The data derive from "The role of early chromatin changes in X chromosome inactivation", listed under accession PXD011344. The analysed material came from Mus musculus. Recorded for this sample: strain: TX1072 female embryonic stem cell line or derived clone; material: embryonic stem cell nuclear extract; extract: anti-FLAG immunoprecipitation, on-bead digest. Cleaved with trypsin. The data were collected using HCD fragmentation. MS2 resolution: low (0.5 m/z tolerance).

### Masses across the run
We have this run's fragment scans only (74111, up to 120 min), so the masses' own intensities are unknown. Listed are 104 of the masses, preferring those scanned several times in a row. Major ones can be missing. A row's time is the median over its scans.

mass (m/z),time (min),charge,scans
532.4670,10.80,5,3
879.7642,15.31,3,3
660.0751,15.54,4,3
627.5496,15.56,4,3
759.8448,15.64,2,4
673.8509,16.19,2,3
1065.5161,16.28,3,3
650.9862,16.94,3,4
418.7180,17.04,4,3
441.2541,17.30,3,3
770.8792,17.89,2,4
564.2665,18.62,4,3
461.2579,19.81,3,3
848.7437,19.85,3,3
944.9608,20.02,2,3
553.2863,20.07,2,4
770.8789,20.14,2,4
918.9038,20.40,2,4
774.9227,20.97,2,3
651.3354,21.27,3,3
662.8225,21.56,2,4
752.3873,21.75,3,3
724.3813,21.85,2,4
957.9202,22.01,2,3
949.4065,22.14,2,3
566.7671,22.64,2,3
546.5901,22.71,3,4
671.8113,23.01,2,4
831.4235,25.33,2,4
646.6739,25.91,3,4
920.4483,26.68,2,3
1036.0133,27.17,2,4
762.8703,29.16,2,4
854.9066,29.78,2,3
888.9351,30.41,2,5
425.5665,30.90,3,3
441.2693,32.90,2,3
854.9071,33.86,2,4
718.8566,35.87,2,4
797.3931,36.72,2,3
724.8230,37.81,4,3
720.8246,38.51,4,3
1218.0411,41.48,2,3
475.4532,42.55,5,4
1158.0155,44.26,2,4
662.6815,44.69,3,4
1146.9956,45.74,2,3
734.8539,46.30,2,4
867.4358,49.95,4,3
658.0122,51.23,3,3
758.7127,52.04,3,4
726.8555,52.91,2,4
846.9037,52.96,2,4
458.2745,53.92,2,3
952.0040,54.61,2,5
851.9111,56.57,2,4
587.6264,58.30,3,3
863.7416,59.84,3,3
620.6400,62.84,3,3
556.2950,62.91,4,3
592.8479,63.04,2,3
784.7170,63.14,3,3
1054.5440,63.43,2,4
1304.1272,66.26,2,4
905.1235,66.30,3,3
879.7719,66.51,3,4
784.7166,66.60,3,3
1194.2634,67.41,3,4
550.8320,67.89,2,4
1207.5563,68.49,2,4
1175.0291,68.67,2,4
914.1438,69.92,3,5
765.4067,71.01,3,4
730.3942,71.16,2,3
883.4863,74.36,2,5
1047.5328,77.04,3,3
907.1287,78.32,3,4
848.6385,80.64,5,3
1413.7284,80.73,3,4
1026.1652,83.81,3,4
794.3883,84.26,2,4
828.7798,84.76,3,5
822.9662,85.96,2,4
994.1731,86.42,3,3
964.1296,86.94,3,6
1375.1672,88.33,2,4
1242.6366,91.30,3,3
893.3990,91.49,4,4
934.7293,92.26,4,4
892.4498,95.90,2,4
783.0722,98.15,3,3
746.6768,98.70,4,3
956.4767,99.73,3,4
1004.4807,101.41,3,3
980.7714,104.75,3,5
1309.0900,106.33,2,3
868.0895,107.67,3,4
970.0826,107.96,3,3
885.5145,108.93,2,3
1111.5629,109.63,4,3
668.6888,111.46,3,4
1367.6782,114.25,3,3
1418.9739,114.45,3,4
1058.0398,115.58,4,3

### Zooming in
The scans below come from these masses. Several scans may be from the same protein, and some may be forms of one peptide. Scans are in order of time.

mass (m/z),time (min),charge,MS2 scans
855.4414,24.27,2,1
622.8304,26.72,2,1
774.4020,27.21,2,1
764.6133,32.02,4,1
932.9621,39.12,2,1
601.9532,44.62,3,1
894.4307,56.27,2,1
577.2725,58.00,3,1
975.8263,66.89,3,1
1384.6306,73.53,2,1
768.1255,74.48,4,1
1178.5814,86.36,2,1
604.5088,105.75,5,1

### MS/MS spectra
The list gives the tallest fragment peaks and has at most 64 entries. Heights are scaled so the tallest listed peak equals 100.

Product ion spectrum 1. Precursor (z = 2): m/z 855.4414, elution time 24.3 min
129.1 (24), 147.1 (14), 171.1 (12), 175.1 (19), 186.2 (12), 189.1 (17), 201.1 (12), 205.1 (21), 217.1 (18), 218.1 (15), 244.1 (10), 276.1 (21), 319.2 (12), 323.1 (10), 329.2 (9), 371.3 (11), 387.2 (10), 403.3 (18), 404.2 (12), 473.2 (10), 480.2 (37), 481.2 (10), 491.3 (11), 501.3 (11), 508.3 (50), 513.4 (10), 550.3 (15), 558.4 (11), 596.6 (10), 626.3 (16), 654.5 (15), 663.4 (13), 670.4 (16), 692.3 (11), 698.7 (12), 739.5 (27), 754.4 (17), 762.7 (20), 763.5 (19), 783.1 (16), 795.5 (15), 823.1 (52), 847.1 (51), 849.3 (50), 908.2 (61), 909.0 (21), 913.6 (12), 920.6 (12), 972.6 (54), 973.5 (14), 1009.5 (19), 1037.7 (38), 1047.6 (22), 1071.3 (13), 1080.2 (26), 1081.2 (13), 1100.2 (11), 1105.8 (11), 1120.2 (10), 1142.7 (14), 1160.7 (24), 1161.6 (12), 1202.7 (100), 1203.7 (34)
Leading candidate: GQQGHPNASAVLFGQAK [99%]
From: PAX-interacting protein 1 (Paxip1, Q6NZQ4)
Matched peaks:
y12: 1202.7
b5: 508.3
a5: 480.2
y12 isotope: 1203.7
y1-H2O: 129.1
b12: 1160.7
b11: 1047.6
y4: 403.3
y13 2+: 670.4
b13 2+: 654.5
y5: 550.3
y1: 147.1
b12-H2O: 1142.7
y6: 663.4
b2: 186.2
y9: 920.6
b12 isotope: 1161.6
y11: 1105.8
b4: 371.3
b5-NH3: 491.3

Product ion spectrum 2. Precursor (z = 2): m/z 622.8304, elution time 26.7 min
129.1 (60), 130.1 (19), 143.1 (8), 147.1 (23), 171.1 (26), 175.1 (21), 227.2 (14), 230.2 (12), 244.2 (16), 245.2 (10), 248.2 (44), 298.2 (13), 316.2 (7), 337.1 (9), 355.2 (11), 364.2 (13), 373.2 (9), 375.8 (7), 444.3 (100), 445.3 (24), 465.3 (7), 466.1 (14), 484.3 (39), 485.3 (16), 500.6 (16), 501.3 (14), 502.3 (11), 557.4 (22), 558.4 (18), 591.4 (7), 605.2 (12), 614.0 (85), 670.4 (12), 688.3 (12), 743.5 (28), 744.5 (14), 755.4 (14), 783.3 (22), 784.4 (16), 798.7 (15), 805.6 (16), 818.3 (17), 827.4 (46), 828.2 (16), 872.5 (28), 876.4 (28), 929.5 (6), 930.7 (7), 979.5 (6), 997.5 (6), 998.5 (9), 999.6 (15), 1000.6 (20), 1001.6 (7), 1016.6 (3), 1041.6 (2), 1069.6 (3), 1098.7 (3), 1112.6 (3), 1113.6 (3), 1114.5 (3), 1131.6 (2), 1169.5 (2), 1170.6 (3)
Leading candidate: EDKEWIPVTK [99%]
From: Small ribosomal subunit protein uS5 (Rps2, P25444)
Matched peaks:
y4: 444.3
precursor-H2O 2+: 614.0
y1-H2O: 129.1
y2: 248.2
b4-H2O: 484.3
y6: 743.5
y7: 872.5
y4 isotope: 445.3
y1: 147.1
b6-H2O: 783.3
y5: 557.4
y8: 1000.6
b4-H2O isotope: 485.3
y6 isotope: 744.5
b2-H2O: 227.2
b5: 688.3
b5-H2O: 670.4
y2-H2O: 230.2
b3-H2O: 355.2
b3: 373.2
y8 isotope: 1001.6
b8-H2O: 979.5
b8: 997.5

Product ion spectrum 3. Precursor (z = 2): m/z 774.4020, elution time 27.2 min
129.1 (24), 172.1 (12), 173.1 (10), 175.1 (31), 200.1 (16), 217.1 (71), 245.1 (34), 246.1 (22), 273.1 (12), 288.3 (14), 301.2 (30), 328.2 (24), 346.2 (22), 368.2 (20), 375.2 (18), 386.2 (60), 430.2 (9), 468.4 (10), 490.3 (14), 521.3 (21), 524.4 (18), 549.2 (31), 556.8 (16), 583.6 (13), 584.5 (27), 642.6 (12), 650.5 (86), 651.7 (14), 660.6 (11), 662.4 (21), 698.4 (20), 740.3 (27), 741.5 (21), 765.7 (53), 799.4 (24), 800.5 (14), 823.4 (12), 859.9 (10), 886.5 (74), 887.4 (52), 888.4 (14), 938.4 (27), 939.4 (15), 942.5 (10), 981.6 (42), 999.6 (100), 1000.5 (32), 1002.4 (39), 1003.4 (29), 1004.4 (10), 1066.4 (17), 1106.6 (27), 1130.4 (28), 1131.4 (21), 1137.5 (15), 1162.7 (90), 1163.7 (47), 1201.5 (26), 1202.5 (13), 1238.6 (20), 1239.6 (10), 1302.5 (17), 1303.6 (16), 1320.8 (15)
Leading candidate: FTHYLSTNPALQR [99%]
From: LINE-1 retrotransposable element ORF1 protein (O08905)
Matched peaks:
y9: 999.6
y10: 1162.7
y11 2+: 650.5
y8: 886.5
b3: 386.2
precursor-H2O 2+: 765.7
y8 isotope: 887.4
y10 isotope: 1163.7
y9 isotope: 1000.5
y1: 175.1
b4: 549.2
y5: 584.5
y7: 799.4
a4: 521.3
b5: 662.4
b3-H2O: 368.2
y6: 698.4
b6 2+: 375.2
y7 isotope: 800.5

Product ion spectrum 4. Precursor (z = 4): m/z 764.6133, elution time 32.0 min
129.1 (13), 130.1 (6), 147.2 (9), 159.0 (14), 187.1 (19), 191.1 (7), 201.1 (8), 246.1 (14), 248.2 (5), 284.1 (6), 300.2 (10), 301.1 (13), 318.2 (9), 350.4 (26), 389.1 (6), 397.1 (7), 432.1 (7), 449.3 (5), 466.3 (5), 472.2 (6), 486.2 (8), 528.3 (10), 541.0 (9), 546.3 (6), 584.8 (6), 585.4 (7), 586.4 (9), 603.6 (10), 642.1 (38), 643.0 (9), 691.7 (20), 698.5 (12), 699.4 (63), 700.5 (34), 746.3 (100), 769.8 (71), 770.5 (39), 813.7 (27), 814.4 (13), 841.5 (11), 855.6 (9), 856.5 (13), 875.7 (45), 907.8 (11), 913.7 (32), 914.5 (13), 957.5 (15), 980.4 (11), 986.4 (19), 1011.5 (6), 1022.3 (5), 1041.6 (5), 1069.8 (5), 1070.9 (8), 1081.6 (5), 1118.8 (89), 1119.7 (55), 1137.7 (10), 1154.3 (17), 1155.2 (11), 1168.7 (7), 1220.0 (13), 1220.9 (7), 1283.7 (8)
Leading candidate: VSMNGEMAPGDEEGKEKEGPAAAAPGPSLTK [99%]
From: LIM and calponin homology domains-containing protein 1 (Limch1, Q3UH68)
Matched peaks:
y23 3+: 746.3
y23 2+: 1118.8
y24 3+: 769.8
y7: 699.4
y27 3+: 875.7
y7 isotope: 700.5
y28 3+: 913.7
y25 3+: 813.7
y7 2+: 350.4
b20 3+: 691.7
b2: 187.1
y30 3+: 986.4
y24 2+: 1154.3
b10-NH3 or y29 3+: 957.5
a2: 159.0
y1-H2O: 129.1
y26 3+: 856.5
y25 2+: 1220.0
y9: 841.5
y13: 1137.7
y5-NH3: 528.3
b3-H2O: 300.2
y12 2+: 541.0
y1: 147.2
b3: 318.2
b4: 432.1
y6-NH3: 585.4
b5-NH3: 472.2
y22 2+: 1069.8
y21 2+: 1041.6
y2: 248.2

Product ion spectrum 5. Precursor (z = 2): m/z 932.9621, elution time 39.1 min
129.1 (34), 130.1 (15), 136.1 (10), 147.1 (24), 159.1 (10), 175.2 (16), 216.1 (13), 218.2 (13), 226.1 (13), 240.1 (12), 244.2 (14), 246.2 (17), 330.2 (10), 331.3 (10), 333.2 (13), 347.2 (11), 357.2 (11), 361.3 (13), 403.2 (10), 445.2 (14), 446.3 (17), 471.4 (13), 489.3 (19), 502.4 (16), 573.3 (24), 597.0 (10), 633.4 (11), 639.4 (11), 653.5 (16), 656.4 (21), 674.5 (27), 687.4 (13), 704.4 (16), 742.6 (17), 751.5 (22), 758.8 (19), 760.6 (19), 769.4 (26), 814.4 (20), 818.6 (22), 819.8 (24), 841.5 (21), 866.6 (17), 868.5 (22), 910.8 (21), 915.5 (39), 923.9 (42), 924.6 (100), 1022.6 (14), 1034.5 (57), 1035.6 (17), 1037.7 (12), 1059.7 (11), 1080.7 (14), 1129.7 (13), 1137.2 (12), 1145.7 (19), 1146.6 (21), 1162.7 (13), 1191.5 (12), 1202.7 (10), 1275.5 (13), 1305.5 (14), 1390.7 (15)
Leading candidate: QMSKDIQPAFSADDIAK [99%]
From: DNA replication licensing factor MCM3 (Mcm3, P25206)
Matched peaks:
y10: 1034.5
precursor-H2O 2+: 923.9
y1-H2O: 129.1
y1: 147.1
b5-NH3: 573.3
b10: 1146.6
b7-NH3: 814.4
y11-NH3: 1145.7
y4: 446.3
y10 isotope: 1035.6
y8: 866.6
y13: 1390.7
y12: 1275.5
y2: 218.2
y11: 1162.7
b3: 347.2
y3: 331.3
b3-NH3: 330.2

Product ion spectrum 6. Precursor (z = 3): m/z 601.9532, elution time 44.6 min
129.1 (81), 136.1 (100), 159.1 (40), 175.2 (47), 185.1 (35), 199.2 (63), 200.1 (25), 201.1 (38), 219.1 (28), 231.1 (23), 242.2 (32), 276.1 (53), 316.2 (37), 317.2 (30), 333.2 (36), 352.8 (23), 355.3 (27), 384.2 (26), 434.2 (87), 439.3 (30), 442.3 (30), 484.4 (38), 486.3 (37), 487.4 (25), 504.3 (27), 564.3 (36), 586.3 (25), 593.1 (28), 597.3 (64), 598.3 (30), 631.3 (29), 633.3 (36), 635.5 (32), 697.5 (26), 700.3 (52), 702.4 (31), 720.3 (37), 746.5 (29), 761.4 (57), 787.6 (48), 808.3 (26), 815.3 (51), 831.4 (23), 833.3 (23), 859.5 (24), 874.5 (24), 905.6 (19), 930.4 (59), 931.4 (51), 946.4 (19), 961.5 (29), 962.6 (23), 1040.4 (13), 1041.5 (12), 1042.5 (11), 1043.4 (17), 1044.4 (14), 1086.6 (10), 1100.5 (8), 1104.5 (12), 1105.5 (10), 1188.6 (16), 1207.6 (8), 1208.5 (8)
Leading candidate: KLLMM[Oxidation]AGIDDCYTSAR [80%] or KLLM[Oxidation]MAGIDDCYTSAR [15%]
From: Small ribosomal subunit protein uS5 (Rps2, P25444)
Matched peaks (top candidate):
imm Y: 136.1
y4: 434.2
y5: 597.3
y8: 930.4
b7: 761.4
y6: 700.3
y7 or b15 2+: 815.3
y1: 175.2
b4: 486.3
b5: 633.3
y3: 333.2
b2: 242.2
y5 isotope: 598.3
b3: 355.3
y11 2+: 586.3
b8: 874.5
b6 2+: 352.8
y9: 1043.4
y9 isotope: 1044.4
b10: 1104.5
b10 isotope: 1105.5
b10-H2O: 1086.6
b11: 1207.6
y10: 1100.5

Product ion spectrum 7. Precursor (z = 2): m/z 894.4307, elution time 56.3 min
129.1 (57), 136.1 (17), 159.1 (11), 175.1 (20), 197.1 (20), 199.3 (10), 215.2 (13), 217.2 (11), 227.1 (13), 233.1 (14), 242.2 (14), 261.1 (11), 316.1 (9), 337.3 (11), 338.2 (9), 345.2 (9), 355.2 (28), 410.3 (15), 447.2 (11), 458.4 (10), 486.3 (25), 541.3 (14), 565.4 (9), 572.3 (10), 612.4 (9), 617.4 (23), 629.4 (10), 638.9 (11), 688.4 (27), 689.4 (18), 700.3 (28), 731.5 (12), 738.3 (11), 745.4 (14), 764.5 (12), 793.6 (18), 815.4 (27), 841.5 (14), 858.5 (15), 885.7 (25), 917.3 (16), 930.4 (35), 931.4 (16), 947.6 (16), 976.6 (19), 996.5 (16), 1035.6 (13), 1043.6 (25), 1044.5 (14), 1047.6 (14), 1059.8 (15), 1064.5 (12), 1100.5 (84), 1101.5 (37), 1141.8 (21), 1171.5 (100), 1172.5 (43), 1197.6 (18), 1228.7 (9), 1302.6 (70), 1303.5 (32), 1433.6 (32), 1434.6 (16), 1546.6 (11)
Leading candidate: KLLMMAGIDDCYTSAR [99%]
From: Small ribosomal subunit protein uS5 (Rps2, P25444)
Matched peaks:
y11: 1171.5
y10: 1100.5
y12: 1302.6
y11 isotope: 1172.5
y10 isotope: 1101.5
y8: 930.4
y12 isotope: 1303.5
y13: 1433.6
y6: 700.3
b3: 355.2
b6: 688.4
y7: 815.4
b4: 486.3
y9: 1043.6
precursor-H2O 2+: 885.7
b5: 617.4
y1: 175.1
imm Y: 136.1
y13 isotope: 1434.6
y8 isotope: 931.4
b8: 858.5
b8-NH3: 841.5
b2: 242.2
b7: 745.4
y9 isotope: 1044.5
b3-H2O: 337.3
y14: 1546.6
a4: 458.4
y3-NH3: 316.1

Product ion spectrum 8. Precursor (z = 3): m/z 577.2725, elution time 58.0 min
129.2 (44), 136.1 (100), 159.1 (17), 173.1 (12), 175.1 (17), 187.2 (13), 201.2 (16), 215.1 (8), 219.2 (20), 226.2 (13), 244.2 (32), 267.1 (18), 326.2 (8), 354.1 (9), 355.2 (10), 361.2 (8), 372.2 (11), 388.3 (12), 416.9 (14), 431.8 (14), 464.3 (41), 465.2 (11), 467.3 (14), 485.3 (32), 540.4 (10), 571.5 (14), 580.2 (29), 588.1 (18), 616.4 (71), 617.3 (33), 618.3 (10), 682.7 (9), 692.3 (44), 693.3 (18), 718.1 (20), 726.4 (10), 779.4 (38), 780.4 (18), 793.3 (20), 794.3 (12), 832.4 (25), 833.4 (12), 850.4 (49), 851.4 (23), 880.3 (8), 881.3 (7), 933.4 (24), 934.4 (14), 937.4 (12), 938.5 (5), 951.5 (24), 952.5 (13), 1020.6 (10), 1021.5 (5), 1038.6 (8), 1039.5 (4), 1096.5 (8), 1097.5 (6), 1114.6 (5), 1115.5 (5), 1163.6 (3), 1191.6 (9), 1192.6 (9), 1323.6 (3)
Leading candidate: KGADIMYTGTLDCWR [99%]
From: ADP/ATP translocase 1 (Slc25a4, P48962)
Matched peaks:
imm Y: 136.1
b6: 616.4
y7: 850.4
y5: 692.3
b3 2+: 129.2
y3: 464.3
b7: 779.4
b6 isotope: 617.3
b5: 485.3
y7-H2O: 832.4
y8-H2O: 933.4
y8: 951.5
y7 isotope: 851.4
y6: 793.3
b7 isotope: 780.4
y5 isotope: 693.3
imm W: 159.1
y1: 175.1
precursor-H2O 3+: 571.5
y7-H2O 2+: 416.9
b5-H2O or y8-H2O 2+: 467.3
y8-H2O isotope: 934.4
b8-H2O 2+: 431.8
y8 isotope: 952.5
b9: 937.4
y6 isotope: 794.3
y7-H2O isotope: 833.4
y3 isotope: 465.2
b4: 372.2
b4-NH3: 355.2
b4-H2O: 354.1
b10: 1038.6
y2: 361.2
y9-H2O: 1096.5
b8: 880.3
b9 isotope: 938.5
y9: 1114.6
y9 isotope: 1115.5
b10 isotope: 1039.5

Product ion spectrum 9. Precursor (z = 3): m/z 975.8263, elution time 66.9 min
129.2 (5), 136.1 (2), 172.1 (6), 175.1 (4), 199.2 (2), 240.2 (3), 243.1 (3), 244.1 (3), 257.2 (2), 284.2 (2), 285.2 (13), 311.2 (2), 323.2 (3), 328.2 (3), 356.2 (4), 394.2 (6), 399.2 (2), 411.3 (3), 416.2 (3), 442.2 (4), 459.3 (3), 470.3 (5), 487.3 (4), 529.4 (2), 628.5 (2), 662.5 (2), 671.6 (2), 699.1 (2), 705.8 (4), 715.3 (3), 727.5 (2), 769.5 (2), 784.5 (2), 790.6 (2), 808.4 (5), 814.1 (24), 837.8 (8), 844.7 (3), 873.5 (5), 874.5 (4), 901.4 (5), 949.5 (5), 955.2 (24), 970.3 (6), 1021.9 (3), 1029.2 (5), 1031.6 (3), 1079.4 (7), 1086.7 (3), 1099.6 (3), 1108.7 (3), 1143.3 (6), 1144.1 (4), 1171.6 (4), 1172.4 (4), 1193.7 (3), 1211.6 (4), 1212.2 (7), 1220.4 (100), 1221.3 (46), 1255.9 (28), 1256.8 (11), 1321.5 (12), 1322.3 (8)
Leading candidate: GNLMAPGQNLQNSERSEILGTWSPAVR [99%]
From: PAX-interacting protein 1 (Paxip1, Q6NZQ4)
Matched peaks:
y22 2+: 1220.4
y23 2+: 1255.9
y22 3+: 814.1
b3: 285.2
y24 2+: 1321.5
y23 3+: 837.8
b2: 172.1
y20 2+: 1143.3
y8: 873.5
b5-NH3: 470.3
y16 2+: 901.4
b5: 487.3
y21 2+: 1171.6
y4: 442.2
y8 isotope: 874.5
y1: 175.1
y10: 1099.6
b4: 416.2
y15 2+: 844.7
y3-NH3: 328.2
y6: 715.3
b4-NH3: 399.2
b8: 769.5
y5: 529.4

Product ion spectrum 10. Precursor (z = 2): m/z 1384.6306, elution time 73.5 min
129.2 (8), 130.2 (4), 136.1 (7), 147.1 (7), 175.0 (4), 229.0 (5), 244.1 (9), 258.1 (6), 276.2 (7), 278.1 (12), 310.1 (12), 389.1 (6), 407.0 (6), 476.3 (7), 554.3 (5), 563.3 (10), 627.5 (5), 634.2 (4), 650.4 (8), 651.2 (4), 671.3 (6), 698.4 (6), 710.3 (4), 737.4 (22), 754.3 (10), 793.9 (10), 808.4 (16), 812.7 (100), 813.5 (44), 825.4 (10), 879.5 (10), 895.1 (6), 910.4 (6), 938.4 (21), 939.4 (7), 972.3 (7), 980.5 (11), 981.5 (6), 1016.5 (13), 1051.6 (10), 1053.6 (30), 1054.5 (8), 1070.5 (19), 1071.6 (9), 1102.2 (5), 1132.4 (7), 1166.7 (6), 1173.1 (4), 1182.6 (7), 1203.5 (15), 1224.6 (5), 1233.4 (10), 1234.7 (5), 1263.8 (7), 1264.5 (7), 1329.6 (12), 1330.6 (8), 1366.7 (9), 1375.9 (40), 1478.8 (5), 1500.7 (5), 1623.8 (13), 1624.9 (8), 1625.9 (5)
Leading candidate: EKLC[Dioxidation]YVALDFENEMATAASSSSLEK [80%]
From: Actin, alpha cardiac muscle 1 (Actc1, P68033) (or a close relative), if the peptide is right
Matched peaks:
precursor-H2O 2+: 1375.9
y7: 737.4
y8: 808.4
b18 2+: 1016.5
y10: 980.5
y5: 563.3
b13 2+: 793.9
y9: 879.5
y11: 1051.6
y1-H2O: 129.2
y6: 650.4
y4: 476.3
y1: 147.1
y2: 276.2
y12: 1182.6
imm Y: 136.1
b15 2+: 895.1
y10 isotope: 981.5
y3: 389.1

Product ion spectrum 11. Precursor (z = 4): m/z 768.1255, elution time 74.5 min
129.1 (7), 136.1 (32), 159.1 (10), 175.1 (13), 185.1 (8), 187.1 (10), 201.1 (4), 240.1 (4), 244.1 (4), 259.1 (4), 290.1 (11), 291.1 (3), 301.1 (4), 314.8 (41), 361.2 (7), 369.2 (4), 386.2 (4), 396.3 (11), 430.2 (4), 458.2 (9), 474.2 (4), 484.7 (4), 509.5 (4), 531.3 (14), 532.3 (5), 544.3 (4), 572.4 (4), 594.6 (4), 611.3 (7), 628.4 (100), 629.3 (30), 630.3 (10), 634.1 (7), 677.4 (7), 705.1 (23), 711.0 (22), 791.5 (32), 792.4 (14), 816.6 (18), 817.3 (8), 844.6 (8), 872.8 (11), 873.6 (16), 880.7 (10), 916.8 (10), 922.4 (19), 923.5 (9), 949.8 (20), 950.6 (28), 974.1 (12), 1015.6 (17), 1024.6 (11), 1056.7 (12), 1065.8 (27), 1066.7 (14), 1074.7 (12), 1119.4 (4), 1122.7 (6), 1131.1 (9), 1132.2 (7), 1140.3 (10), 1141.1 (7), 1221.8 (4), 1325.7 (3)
Leading candidate: CDIDIRKDLYANNVLSGGTT[Dehydrated]M[Oxidation]YPGIADR [40%] or CDIDIRKDLYANNVLSGGT[Dehydrated]TM[Oxidation]YPGIADR [35%] or CDIDIRKDLYANNVLS[Dehydrated]GGTTM[Oxidation]YPGIADR [15%]
From: Actin, alpha cardiac muscle 1 (Actc1, P68033) (or a close relative)
Matched peaks (top candidate):
y6: 628.4
y6 2+: 314.8
y7: 791.5
imm Y: 136.1
y6 isotope: 629.3
b12 2+: 711.0
y16-H2O 2+: 816.6
y17-H2O 2+: 873.6
y5: 531.3
y7 isotope: 792.4
y1: 175.1
y2: 290.1
y7 2+: 396.3
b21 2+: 1140.3
b21-H2O 2+: 1131.1
b7: 844.6
y6-NH3: 611.3
y3: 361.2
y10: 1122.7
b22 2+: 1221.8
y4: 474.2
b2-H2O: 201.1

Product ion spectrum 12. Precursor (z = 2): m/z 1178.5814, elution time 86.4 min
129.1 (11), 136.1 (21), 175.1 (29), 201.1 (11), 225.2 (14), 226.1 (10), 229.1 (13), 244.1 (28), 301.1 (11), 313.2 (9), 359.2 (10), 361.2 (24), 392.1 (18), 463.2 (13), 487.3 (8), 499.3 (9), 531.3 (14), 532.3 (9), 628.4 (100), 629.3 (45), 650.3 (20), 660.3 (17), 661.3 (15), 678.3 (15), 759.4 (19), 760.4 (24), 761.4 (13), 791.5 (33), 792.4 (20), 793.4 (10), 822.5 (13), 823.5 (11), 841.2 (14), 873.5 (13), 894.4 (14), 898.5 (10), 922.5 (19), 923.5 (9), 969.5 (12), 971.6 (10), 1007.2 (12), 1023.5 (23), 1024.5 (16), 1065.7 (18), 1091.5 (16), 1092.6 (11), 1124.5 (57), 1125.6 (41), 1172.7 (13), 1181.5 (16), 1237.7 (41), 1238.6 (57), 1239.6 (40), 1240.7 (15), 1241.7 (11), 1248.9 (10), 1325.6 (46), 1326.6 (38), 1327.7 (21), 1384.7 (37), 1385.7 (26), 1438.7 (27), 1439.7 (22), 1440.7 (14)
Leading candidate: KDLYANNVLSGGTTMYPGIADR [99%]
From: Actin, alpha cardiac muscle 1 (Actc1, P68033) (or a close relative)
Matched peaks:
y6: 628.4
y10: 1124.5
y12: 1238.6
y13: 1325.6
y6 isotope: 629.3
y10 isotope: 1125.6
y12 isotope: 1239.6
y13 isotope: 1326.6
y7: 791.5
y1: 175.1
b2: 244.1
y14: 1438.7
y3: 361.2
y9: 1023.5
y14 isotope: 1439.7
imm Y: 136.1
y7 isotope: 792.4
y8: 922.5
y9 isotope: 1024.5
b21 2+: 1091.5
y11: 1181.5
y5: 531.3
y8 isotope: 923.5

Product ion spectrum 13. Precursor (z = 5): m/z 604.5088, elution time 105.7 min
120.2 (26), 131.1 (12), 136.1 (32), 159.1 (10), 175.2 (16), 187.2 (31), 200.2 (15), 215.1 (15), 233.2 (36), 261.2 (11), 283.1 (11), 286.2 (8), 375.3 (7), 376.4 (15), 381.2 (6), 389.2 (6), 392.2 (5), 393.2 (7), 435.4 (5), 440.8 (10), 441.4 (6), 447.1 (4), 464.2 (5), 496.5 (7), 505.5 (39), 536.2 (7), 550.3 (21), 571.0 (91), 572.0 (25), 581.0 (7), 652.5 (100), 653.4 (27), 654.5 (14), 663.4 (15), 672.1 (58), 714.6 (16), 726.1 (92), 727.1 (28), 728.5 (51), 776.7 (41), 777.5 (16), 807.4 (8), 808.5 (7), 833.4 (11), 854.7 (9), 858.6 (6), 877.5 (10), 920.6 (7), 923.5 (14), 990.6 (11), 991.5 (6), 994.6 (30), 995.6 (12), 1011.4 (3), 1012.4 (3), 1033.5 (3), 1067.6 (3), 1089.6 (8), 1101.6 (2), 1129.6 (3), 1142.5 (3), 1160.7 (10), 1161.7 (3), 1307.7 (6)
Leading candidate: SADDFIDKHIAELIFYMEELRAHVR [99%]
From: Nck-associated protein 1 (Nckap1, P28660)
Matched peaks:
y10 2+: 652.5
y11 2+: 726.1
y9 2+: 571.0
b12 2+: 672.1
b13 2+: 728.5
y8 2+: 505.5
imm Y: 136.1
imm F: 120.2
y1: 175.2
y6 2+: 376.4
a2: 131.1
y7 2+: 440.8
b2: 159.1
b5: 536.2
y3-H2O: 393.2
b4: 389.2
b15 2+: 858.6
y4-H2O: 464.2
b9-H2O: 1011.4
b10: 1142.5

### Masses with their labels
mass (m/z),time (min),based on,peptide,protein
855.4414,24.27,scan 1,GQQGHPNASAVLFGQAK,Paxip1
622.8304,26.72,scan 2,EDKEWIPVTK,Rps2
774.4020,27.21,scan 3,FTHYLSTNPALQR,LINE-1 retrotransposable element ORF1 protein (O08905)
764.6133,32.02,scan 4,VSMNGEMAPGDEEGKEKEGPAAAAPGPSLTK,Limch1
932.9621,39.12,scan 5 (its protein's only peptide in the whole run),QMSKDIQPAFSADDIAK,Mcm3 (rests on one peptide)
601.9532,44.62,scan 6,KLLMM[Oxidation]AGIDDCYTSAR (site uncertain),Rps2
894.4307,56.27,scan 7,KLLMMAGIDDCYTSAR,Rps2
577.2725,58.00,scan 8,KGADIMYTGTLDCWR,Slc25a4
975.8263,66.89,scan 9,GNLMAPGQNLQNSERSEILGTWSPAVR,Paxip1
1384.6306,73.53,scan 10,EKLC[Dioxidation]YVALDFENEMATAASSSSLEK (uncertain),"Actc1 (or a close relative), if the peptide is right"
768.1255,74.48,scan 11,CDIDIRKDLYANNVLSGGTT[Dehydrated]M[Oxidation]YPGIADR (site uncertain),Actc1 (or a close relative)
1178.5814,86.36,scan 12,KDLYANNVLSGGTTMYPGIADR,Actc1 (or a close relative)
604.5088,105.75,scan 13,SADDFIDKHIAELIFYMEELRAHVR,Nckap1

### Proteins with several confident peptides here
- Scans 1 and 9: 2 peptides of PAX-interacting protein 1 (Paxip1, Q6NZQ4). These scans cover residues 305-331 and 372-388 of its 1056 residues.
- Scans 2, 6 and 7: 2 peptides of Small ribosomal subunit protein uS5 (Rps2, P25444). These scans cover residues 56-65 and 212-227 of its 293 residues.
- Scans 11 and 12: 2 peptides of Actin, alpha cardiac muscle 1 (Actc1, P68033). These scans cover residues 287-314 of its 377 residues. Each could also come from a close relative. Scan 10 may belong here too.